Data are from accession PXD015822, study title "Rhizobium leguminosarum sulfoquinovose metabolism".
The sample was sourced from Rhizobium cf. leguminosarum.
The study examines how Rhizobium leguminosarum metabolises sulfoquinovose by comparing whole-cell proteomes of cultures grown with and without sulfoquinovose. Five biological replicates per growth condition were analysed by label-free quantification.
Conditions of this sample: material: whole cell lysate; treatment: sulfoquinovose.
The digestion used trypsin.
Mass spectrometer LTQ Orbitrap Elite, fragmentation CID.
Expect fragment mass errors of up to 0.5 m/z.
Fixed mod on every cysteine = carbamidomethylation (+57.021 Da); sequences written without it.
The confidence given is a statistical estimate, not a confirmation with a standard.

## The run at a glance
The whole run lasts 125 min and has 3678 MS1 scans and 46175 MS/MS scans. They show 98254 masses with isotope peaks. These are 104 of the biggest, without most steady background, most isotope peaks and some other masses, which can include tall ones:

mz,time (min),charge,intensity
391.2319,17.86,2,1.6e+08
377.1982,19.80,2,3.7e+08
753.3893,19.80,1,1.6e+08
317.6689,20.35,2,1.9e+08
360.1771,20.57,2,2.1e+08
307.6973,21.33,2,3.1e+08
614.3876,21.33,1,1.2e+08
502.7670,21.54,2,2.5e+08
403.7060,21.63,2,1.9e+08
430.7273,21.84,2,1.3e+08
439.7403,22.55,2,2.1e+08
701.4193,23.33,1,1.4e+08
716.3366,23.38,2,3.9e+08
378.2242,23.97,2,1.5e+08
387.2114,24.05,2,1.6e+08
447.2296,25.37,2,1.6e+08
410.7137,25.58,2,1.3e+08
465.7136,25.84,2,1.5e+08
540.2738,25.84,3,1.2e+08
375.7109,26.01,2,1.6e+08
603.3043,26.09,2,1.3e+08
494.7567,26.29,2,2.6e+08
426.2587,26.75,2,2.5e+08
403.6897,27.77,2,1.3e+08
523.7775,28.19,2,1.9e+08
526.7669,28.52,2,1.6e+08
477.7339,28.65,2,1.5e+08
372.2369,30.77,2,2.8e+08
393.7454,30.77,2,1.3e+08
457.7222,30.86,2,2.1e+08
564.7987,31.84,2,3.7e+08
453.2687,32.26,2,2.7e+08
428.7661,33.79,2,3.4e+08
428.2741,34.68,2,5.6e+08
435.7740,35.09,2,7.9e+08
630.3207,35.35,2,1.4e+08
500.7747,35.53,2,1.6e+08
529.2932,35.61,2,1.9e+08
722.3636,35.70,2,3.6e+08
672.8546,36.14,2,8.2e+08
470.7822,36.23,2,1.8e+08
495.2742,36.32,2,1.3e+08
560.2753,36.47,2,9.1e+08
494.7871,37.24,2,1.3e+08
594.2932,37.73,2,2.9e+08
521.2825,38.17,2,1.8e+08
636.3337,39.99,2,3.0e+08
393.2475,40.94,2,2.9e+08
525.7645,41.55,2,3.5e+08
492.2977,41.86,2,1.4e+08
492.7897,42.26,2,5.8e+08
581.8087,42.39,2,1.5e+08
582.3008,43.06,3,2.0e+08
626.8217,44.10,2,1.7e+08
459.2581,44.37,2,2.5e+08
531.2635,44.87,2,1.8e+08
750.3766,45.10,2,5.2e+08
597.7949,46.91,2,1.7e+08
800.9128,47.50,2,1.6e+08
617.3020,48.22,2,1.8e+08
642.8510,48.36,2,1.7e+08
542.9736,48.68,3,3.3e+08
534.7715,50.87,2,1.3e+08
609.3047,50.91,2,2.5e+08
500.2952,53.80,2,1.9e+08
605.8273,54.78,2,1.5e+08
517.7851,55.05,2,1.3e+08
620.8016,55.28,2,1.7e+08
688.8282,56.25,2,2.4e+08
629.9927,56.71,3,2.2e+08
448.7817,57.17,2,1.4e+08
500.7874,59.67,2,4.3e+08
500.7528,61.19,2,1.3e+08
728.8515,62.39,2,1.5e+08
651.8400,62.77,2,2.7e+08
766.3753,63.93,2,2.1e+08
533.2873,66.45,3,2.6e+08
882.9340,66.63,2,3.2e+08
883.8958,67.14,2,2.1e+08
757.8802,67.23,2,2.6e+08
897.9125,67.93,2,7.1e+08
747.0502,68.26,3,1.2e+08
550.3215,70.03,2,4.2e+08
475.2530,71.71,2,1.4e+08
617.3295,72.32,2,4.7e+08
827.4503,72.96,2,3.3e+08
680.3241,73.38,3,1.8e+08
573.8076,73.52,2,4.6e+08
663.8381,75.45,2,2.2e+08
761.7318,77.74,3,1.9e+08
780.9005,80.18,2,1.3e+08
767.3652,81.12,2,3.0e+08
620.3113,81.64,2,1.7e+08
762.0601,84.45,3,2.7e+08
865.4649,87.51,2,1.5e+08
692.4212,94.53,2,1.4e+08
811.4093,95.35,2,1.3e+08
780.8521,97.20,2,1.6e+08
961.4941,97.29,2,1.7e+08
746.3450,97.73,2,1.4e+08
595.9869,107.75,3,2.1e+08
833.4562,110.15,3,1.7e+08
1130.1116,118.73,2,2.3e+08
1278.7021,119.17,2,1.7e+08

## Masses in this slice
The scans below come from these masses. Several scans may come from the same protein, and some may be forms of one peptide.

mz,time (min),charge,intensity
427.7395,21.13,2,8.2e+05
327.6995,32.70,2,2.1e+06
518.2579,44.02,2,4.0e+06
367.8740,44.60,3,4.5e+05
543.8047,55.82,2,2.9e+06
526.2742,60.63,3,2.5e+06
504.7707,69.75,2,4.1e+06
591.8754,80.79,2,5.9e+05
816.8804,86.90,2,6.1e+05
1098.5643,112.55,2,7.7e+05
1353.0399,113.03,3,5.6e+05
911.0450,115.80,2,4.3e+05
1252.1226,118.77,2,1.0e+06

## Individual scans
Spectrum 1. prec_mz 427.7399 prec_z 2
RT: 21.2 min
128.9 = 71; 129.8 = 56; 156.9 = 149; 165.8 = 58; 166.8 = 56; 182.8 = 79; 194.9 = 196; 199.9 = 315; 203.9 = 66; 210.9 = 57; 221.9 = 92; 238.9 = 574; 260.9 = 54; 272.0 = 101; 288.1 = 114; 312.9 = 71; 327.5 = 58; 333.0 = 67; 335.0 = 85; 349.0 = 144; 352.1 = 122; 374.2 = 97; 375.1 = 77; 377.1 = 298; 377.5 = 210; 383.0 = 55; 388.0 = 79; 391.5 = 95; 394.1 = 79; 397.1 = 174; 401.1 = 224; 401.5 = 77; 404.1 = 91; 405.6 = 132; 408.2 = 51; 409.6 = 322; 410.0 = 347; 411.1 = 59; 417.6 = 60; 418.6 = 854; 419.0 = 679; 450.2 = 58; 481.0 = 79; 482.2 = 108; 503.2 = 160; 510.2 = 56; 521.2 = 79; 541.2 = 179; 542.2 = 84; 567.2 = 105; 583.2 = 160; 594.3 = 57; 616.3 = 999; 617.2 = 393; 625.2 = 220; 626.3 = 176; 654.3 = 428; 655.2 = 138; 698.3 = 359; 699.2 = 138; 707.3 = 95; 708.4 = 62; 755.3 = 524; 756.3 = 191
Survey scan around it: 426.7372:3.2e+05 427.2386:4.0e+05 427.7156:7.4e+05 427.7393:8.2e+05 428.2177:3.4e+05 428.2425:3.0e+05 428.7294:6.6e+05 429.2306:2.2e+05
What it could be:
* THLELGGK | 0.99
From: Gamma-aminobutyraldehyde dehydrogenase (A4A59_28445, A0A154ICC9, Rhizobium leguminosarum)
Fragment annotation: 203.9 [y2], 210.9 [a2], 238.9 [b2], 260.9 [y3], 352.1 [b3], 374.2 [y4], 377.1 [y7(2+)], 418.6 [parent-H2O(2+)], 481.0 [b4], 503.2 [y5], 594.3 [b5], 616.3 [y6], 617.2 [y6 M+1]

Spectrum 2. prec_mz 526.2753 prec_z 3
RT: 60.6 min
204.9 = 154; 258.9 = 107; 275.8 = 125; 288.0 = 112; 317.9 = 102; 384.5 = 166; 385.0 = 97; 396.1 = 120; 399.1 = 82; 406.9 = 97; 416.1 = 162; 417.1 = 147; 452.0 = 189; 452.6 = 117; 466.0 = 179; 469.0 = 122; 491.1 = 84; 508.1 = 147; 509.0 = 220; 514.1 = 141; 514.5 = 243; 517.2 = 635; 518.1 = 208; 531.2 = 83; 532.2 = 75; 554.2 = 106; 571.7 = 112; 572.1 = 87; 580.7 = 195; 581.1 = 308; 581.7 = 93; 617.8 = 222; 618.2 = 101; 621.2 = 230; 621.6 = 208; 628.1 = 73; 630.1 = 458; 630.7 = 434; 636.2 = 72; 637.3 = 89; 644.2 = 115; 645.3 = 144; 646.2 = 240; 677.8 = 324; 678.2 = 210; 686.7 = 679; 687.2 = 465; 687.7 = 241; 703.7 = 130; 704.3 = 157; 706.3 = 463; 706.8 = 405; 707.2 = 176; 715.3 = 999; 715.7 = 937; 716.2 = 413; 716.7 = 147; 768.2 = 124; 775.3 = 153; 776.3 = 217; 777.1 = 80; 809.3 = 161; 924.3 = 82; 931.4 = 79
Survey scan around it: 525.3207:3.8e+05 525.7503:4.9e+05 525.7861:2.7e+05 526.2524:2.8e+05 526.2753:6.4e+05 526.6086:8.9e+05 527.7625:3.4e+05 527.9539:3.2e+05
What it could be:
* FGLVHVDYETQLR | 0.65
* FGLVHVDYETQIR | 0.30
Mass alone cannot separate the I and L versions.
From: Beta-glucosidase (A4U53_04835, A0A179BG71, Rhizobium leguminosarum)
Fragment annotation under the best match: 204.9 [b2], 288.0 [y2], 385.0 [b7(2+)], 416.1 [y3], 517.2 [y4], 518.1 [y4 M+1], 554.2 [b5], 581.1 [y9(2+) or b10(2+)], 628.1 [y5-H2O], 630.1 [y10(2+)], 636.2 [b11-H2O(2+)], 645.3 [b11(2+)], 646.2 [y5], 686.7 [y11(2+)], 715.3 [y12(2+)], 809.3 [y6], 924.3 [y7], 931.4 [b8]

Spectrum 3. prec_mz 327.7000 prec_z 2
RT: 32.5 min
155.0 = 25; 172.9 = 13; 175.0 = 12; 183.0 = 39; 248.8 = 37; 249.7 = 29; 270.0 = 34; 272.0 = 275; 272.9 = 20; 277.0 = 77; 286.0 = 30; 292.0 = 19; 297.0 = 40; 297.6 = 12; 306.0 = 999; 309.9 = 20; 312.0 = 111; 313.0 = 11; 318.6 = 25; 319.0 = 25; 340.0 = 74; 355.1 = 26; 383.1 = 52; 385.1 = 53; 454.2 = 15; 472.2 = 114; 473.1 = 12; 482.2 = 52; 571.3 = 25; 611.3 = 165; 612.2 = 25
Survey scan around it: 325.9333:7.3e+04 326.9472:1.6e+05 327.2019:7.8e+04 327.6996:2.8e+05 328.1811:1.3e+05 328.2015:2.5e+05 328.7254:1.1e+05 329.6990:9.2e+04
What it could be: no confident match

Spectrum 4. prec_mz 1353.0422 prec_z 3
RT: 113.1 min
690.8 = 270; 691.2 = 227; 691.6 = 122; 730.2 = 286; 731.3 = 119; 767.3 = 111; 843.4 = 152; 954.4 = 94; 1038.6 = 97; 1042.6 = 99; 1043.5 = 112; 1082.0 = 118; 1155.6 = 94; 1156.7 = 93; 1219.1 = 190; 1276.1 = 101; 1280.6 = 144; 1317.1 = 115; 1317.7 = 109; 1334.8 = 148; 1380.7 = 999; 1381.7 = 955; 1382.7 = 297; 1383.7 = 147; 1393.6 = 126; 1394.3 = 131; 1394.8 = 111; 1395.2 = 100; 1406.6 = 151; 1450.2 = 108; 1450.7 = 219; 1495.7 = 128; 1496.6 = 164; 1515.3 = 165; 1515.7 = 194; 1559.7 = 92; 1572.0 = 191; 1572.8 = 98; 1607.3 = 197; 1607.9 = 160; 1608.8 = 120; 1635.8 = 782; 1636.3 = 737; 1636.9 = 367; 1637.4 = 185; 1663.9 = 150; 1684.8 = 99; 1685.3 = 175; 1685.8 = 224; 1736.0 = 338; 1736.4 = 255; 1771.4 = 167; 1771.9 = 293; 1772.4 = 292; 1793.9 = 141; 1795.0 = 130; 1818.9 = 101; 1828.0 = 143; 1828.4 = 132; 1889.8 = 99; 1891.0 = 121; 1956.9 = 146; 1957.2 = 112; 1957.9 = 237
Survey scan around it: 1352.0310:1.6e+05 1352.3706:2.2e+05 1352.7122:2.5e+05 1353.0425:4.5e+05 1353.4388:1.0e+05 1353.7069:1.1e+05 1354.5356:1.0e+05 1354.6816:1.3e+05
What it could be: no peptide assigned

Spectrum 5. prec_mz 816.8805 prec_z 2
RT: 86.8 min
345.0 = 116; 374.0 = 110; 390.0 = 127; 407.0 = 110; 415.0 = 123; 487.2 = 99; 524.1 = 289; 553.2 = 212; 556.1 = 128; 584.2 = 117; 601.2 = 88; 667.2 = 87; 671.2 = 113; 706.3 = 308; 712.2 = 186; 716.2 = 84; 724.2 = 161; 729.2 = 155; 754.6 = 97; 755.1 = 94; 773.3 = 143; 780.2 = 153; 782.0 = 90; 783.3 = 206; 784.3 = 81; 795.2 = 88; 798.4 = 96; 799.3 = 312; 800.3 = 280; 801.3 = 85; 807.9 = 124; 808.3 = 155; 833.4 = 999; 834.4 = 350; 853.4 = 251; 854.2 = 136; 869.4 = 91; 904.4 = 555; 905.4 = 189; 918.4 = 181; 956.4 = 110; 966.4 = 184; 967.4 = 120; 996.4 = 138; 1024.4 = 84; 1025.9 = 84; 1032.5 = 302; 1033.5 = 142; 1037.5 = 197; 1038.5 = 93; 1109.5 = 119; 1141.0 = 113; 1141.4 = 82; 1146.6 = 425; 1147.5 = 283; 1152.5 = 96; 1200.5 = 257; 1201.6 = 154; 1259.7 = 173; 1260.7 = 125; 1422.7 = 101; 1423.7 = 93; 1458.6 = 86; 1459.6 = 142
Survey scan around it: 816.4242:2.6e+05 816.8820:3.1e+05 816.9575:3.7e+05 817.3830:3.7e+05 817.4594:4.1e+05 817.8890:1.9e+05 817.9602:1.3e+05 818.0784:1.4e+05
What it could be:
* DMSVYALEDYTAVR | 0.99
From: Gamma-aminobutyraldehyde dehydrogenase (A4A59_28445, A0A154ICC9, Rhizobium leguminosarum)
Fragment annotation: 345.0 [y3], 415.0 [b4-H2O], 667.2 [b6], 706.3 [y6-H2O], 724.2 [y6], 780.2 [b7], 807.9 [parent-H2O(2+)], 853.4 [y7], 854.2 [y7 M+1], 966.4 [y8], 967.4 [y8 M+1], 1024.4 [b9], 1037.5 [y9], 1038.5 [y9 M+1], 1200.5 [y10], 1201.6 [y10 M+1], 1458.6 [b13]

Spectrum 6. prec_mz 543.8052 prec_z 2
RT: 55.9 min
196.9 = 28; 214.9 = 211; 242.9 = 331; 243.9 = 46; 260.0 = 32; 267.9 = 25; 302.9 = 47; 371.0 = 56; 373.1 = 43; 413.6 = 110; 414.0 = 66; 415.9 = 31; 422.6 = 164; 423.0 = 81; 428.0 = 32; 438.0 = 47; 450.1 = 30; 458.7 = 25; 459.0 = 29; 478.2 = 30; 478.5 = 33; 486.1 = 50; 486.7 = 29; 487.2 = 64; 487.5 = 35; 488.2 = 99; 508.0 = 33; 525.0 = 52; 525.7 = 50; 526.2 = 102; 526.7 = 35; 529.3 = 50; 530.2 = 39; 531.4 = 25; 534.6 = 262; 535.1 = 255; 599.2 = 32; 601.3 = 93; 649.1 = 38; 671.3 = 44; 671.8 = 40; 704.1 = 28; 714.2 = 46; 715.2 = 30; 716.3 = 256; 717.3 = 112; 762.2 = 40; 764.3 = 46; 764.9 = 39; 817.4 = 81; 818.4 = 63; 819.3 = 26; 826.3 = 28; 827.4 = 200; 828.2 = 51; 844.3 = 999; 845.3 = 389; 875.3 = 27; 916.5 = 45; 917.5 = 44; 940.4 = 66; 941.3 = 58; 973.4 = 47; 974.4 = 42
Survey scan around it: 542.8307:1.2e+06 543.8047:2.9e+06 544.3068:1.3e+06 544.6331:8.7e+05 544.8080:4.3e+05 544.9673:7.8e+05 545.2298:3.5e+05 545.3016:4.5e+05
What it could be:
* LEQDLDLIK | 0.50
* LEQDIDLIK | 0.50
Mass alone cannot separate the I and L versions.
From: Beta-glucosidase (A4U53_04835, A0A179BG71, Rhizobium leguminosarum)
Fragment annotation under the best match: 242.9 [b2], 260.0 [y2], 371.0 [b3], 373.1 [y3], 413.6 [y7-H2O(2+)], 422.6 [y7(2+)], 486.1 [b4], 487.2 [y8(2+)], 488.2 [y4], 534.6 [parent-H2O(2+)], 599.2 [b5], 601.3 [y5], 714.2 [b6], 716.3 [y6], 717.3 [y6 M+1], 826.3 [y7-H2O], 827.4 [b7 or y7-NH3], 844.3 [y7], 845.3 [y7 M+1], 940.4 [b8], 973.4 [y8]

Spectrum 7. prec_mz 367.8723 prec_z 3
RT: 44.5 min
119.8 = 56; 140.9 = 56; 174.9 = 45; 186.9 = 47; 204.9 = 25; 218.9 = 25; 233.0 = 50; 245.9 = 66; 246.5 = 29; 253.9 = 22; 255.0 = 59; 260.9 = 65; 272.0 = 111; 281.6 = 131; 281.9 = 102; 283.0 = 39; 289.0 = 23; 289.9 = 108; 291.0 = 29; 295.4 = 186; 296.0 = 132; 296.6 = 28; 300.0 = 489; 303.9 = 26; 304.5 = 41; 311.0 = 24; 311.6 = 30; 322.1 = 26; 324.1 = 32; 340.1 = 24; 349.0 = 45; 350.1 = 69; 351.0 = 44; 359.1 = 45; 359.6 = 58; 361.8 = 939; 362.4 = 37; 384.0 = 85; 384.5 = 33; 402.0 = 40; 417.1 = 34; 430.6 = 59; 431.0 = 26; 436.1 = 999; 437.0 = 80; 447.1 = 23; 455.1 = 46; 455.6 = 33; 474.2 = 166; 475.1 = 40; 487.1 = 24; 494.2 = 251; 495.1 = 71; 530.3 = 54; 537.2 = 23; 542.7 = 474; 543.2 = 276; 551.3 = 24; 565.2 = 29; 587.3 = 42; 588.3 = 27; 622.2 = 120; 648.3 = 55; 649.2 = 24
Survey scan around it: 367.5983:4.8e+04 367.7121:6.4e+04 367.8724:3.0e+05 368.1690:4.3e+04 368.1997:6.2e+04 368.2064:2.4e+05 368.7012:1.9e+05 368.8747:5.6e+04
What it could be: not identified

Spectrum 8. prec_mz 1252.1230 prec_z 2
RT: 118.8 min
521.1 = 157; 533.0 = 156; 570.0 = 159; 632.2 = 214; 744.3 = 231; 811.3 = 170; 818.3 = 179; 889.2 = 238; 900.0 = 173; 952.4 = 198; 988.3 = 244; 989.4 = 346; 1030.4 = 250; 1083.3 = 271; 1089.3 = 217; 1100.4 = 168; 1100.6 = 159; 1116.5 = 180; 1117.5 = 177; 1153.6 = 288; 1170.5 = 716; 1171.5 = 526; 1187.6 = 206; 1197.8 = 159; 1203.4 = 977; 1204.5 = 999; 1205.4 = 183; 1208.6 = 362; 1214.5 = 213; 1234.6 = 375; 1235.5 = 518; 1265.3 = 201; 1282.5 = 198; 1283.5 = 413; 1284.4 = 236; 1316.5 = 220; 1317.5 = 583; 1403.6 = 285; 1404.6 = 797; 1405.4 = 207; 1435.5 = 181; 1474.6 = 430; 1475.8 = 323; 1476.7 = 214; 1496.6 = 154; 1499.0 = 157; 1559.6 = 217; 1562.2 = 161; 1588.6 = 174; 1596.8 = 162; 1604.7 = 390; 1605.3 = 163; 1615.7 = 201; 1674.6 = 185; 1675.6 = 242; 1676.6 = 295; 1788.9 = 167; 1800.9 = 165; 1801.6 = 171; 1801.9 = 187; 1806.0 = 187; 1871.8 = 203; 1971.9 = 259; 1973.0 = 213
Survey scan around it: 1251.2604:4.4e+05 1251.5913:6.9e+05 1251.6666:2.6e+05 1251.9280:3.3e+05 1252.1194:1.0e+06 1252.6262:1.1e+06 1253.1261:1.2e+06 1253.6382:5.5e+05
What it could be:
* TGETVLDLAEASLSQVDAAVDAAEK | 0.50
* TGETVIDLAEASLSQVDAAVDAAEK | 0.50
Mass alone cannot separate the I and L versions.
From: Gamma-aminobutyraldehyde dehydrogenase (A4A59_28445, A0A154ICC9, Rhizobium leguminosarum)
Fragment annotation under the best match: 533.0 [y5], 632.2 [y6], 811.3 [b8-H2O], 889.2 [y9], 988.3 [y10], 1100.4 [b11], 1116.5 [y11], 1187.6 [b12], 1203.4 [y12], 1282.5 [b13-H2O], 1316.5 [y13], 1403.6 [y14], 1474.6 [y15], 1475.8 [y15 M+1], 1674.6 [y17], 1800.9 [b18], 1871.8 [b19]

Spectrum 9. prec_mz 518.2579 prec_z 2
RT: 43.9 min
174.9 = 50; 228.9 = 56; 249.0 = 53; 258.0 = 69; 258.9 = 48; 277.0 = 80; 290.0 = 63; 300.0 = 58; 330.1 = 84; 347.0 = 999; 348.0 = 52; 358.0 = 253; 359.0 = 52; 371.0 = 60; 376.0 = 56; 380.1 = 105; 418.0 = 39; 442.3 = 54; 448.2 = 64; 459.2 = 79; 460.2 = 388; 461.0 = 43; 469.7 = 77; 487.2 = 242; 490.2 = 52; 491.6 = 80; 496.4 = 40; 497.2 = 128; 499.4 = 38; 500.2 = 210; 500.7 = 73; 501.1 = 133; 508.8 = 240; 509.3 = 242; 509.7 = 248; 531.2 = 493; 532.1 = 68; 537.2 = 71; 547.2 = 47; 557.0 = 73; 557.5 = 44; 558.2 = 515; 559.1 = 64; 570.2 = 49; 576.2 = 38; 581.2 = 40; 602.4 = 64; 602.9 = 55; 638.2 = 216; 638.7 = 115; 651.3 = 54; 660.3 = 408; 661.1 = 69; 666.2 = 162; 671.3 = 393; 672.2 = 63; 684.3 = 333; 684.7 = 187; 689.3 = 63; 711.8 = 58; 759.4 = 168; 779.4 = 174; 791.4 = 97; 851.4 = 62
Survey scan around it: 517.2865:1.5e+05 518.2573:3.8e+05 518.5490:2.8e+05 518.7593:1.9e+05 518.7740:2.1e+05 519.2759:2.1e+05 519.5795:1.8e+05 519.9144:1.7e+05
What it could be:
* EFVEALGDR | 0.99
From: Beta-glucosidase (A4U53_04835, A0A179BG71, Rhizobium leguminosarum)
Fragment annotation: 174.9 [y1], 249.0 [a2], 277.0 [b2], 290.0 [y2], 330.1 [y3-NH3], 347.0 [y3], 358.0 [b3-H2O], 359.0 [b3-H2O M+1], 376.0 [b3], 380.1 [y7(2+)], 442.3 [y4-H2O], 460.2 [y4], 461.0 [y4 M+1], 487.2 [b4-H2O], 509.3 [parent-H2O(2+)], 531.2 [y5], 532.1 [y5 M+1], 558.2 [b5-H2O], 559.1 [b5-H2O M+1], 576.2 [b5], 660.3 [y6], 671.3 [b6-H2O], 672.2 [b6-H2O M+1], 689.3 [b6], 759.4 [y7]

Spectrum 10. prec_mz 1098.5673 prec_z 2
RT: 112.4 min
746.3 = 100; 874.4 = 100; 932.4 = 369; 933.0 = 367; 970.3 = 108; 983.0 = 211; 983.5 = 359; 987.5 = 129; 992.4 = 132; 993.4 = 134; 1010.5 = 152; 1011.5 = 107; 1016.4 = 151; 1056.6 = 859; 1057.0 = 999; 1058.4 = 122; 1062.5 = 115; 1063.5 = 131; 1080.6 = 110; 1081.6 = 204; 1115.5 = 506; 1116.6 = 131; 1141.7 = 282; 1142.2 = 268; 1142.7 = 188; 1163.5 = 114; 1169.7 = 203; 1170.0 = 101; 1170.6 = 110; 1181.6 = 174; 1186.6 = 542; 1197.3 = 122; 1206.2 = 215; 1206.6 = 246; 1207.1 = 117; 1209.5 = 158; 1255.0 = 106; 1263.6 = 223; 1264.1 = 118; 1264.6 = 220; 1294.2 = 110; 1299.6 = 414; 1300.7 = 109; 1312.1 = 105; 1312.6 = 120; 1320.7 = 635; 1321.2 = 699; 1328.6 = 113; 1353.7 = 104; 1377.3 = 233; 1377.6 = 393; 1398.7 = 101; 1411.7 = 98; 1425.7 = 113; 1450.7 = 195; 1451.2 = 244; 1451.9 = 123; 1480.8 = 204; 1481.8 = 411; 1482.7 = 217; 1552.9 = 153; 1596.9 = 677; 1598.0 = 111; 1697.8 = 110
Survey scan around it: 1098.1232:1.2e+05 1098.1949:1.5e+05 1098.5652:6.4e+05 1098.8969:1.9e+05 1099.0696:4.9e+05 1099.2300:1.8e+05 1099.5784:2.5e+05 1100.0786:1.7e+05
What it could be:
* GFFFTPTVIAGALQDDEIVR | 0.99
From: Gamma-aminobutyraldehyde dehydrogenase (A4A59_28445, A0A154ICC9, Rhizobium leguminosarum)
Fragment annotation: 746.3 [y6], 874.4 [y7], 987.5 [y8], 1010.5 [b9], 1011.5 [b9 M+1], 1058.4 [y9], 1063.5 [b10-H2O], 1081.6 [b10], 1115.5 [y10], 1116.6 [y10 M+1], 1181.6 [a12], 1186.6 [y11], 1209.5 [b12], 1299.6 [y12], 1300.7 [y12 M+1], 1398.7 [y13], 1450.7 [b14], 1596.9 [y15], 1598.0 [y15 M+1], 1697.8 [y16]

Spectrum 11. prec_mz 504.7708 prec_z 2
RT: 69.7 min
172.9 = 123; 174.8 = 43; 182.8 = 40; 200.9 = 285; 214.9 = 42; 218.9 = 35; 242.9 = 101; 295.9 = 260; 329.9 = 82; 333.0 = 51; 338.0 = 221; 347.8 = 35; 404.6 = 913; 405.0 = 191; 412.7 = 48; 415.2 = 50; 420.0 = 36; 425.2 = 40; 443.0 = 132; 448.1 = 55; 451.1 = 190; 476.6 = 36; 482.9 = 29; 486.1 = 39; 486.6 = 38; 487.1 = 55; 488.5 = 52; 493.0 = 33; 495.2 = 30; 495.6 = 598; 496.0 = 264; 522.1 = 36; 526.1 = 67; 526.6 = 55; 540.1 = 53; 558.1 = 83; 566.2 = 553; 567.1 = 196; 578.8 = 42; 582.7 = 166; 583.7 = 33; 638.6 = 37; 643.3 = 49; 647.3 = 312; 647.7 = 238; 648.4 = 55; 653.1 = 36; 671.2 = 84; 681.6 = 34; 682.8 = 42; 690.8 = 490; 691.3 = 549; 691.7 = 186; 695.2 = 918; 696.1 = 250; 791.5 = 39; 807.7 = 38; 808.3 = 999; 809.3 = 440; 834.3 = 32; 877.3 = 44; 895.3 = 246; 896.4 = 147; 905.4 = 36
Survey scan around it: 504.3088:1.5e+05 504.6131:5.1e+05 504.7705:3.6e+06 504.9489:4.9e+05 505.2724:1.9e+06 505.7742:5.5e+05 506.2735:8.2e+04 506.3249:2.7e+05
What it could be:
* LSIEDLYR | 0.99
From: Beta-glucosidase (A4U53_04835, A0A179BG71, Rhizobium leguminosarum)
Fragment annotation: 172.9 [a2], 200.9 [b2], 295.9 [b3-H2O], 338.0 [y2], 404.6 [y6(2+)], 415.2 [a4], 425.2 [b4-H2O], 443.0 [b4], 448.1 [y7(2+)], 451.1 [y3], 495.6 [parent-H2O(2+)], 540.1 [b5-H2O], 558.1 [b5], 566.2 [y4], 567.1 [y4 M+1], 671.2 [b6], 695.2 [y5], 696.1 [y5 M+1], 808.3 [y6], 809.3 [y6 M+1], 834.3 [b7], 877.3 [y7-H2O], 895.3 [y7], 896.4 [y7 M+1]

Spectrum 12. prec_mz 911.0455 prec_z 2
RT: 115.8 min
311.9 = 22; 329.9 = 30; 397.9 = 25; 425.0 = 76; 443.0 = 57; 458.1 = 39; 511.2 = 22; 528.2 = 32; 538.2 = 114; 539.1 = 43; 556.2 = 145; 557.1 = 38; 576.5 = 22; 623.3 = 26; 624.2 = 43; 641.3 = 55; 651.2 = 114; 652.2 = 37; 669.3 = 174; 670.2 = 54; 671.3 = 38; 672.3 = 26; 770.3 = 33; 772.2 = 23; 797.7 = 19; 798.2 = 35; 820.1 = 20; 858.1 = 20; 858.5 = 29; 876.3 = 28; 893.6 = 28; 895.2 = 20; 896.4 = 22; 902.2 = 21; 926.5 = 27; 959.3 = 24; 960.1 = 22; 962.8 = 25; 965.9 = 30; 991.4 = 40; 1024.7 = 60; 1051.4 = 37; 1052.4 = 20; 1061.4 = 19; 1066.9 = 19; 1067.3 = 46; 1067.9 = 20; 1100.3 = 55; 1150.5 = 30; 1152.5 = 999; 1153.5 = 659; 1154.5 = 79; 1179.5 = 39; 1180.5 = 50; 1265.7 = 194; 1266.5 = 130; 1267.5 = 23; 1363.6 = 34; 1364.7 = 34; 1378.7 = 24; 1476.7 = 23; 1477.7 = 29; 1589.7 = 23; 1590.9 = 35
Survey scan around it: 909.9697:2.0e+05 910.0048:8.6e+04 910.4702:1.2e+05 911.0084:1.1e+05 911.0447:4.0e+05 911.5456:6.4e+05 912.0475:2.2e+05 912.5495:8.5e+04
What it could be:
* LLSEILPEGVVNVILGR | 0.99
From: Gamma-aminobutyraldehyde dehydrogenase (A4A59_28445, A0A154ICC9, Rhizobium leguminosarum)
Fragment annotation: 425.0 [b4-H2O], 443.0 [b4], 458.1 [y4], 538.2 [b5-H2O], 539.1 [b5-H2O M+1], 556.2 [b5], 641.3 [a6], 651.2 [b6-H2O], 652.2 [b6-H2O M+1], 669.3 [b6], 670.2 [b6 M+1], 671.3 [y6], 770.3 [y7], 895.2 [b8], 926.5 [y9], 1051.4 [b10], 1052.4 [b10 M+1], 1150.5 [b11], 1152.5 [y11], 1153.5 [y11 M+1], 1265.7 [y12], 1266.5 [y12 M+1], 1363.6 [b13], 1364.7 [b13 M+1], 1378.7 [y13], 1476.7 [b14], 1589.7 [b15]

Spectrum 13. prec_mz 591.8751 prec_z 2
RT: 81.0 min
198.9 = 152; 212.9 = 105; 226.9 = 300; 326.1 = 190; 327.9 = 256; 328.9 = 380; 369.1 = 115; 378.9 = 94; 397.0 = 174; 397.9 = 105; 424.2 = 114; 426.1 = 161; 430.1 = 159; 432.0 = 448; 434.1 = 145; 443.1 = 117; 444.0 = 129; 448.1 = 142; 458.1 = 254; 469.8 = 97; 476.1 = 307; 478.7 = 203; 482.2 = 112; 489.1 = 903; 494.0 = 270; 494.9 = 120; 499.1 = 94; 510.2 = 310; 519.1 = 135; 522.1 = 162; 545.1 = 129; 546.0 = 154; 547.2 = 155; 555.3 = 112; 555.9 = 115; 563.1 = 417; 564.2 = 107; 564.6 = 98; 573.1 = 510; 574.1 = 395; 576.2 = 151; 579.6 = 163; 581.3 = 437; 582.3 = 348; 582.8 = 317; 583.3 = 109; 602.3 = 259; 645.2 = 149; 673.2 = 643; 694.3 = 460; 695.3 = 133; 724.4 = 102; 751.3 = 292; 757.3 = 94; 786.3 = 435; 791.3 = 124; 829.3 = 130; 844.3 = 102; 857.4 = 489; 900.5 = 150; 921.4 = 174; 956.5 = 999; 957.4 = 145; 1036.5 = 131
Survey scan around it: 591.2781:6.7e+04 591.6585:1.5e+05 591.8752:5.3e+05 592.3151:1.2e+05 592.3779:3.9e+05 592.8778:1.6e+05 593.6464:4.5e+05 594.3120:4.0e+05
What it could be:
* IIVAIALGGIDK | 0.99
From: Universal stress protein (CUJ84_Chr001080, A0A2K9YZU8, Rhizobium leguminosarum)
Fragment annotation: 198.9 [a2], 226.9 [b2], 326.1 [b3], 369.1 [a4], 397.0 [b4], 432.0 [y4], 478.7 [y10(2+)], 482.2 [a5], 489.1 [y5], 510.2 [b5], 581.3 [b6], 582.8 [parent-H2O(2+)], 602.3 [y6], 673.2 [y7], 694.3 [b7], 695.3 [b7 M+1], 751.3 [b8], 786.3 [y8], 857.4 [y9], 921.4 [b10], 956.5 [y10], 957.4 [y10 M+1], 1036.5 [b11]

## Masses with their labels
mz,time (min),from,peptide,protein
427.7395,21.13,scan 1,THLELGGK,Gamma-aminobutyraldehyde dehydrogenase (A0A154ICC9)
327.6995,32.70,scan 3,unknown,-
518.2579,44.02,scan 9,EFVEALGDR,Beta-glucosidase (A0A179BG71)
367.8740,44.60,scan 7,unknown,-
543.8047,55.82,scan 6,LEQDLDLIK (I or L uncertain),Beta-glucosidase (A0A179BG71)
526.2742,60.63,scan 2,FGLVHVDYETQLR (I or L uncertain),Beta-glucosidase (A0A179BG71)
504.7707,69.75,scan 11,LSIEDLYR,Beta-glucosidase (A0A179BG71)
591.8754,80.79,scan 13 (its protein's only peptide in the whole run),IIVAIALGGIDK,Universal stress protein (A0A2K9YZU8) (rests on one peptide)
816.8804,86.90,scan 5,DMSVYALEDYTAVR,Gamma-aminobutyraldehyde dehydrogenase (A0A154ICC9)
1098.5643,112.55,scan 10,GFFFTPTVIAGALQDDEIVR,Gamma-aminobutyraldehyde dehydrogenase (A0A154ICC9)
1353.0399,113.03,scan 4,unknown,-
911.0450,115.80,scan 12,LLSEILPEGVVNVILGR,Gamma-aminobutyraldehyde dehydrogenase (A0A154ICC9)
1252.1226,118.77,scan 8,TGETVLDLAEASLSQVDAAVDAAEK (I or L uncertain),Gamma-aminobutyraldehyde dehydrogenase (A0A154ICC9)

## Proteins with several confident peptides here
- Scans 1, 5, 8, 10 and 12: 5 peptides of Gamma-aminobutyraldehyde dehydrogenase (A4A59_28445, A0A154ICC9, Rhizobium leguminosarum). These scans cover residues 26-50, 187-203, 243-250, 357-376 and 455-468 of its 475 residues.
- Scans 2, 6, 9 and 11: 4 peptides of Beta-glucosidase (A4U53_04835, A0A179BG71, Rhizobium leguminosarum). These scans cover residues 66-74, 267-275, 341-348 and 421-433 of its 457 residues.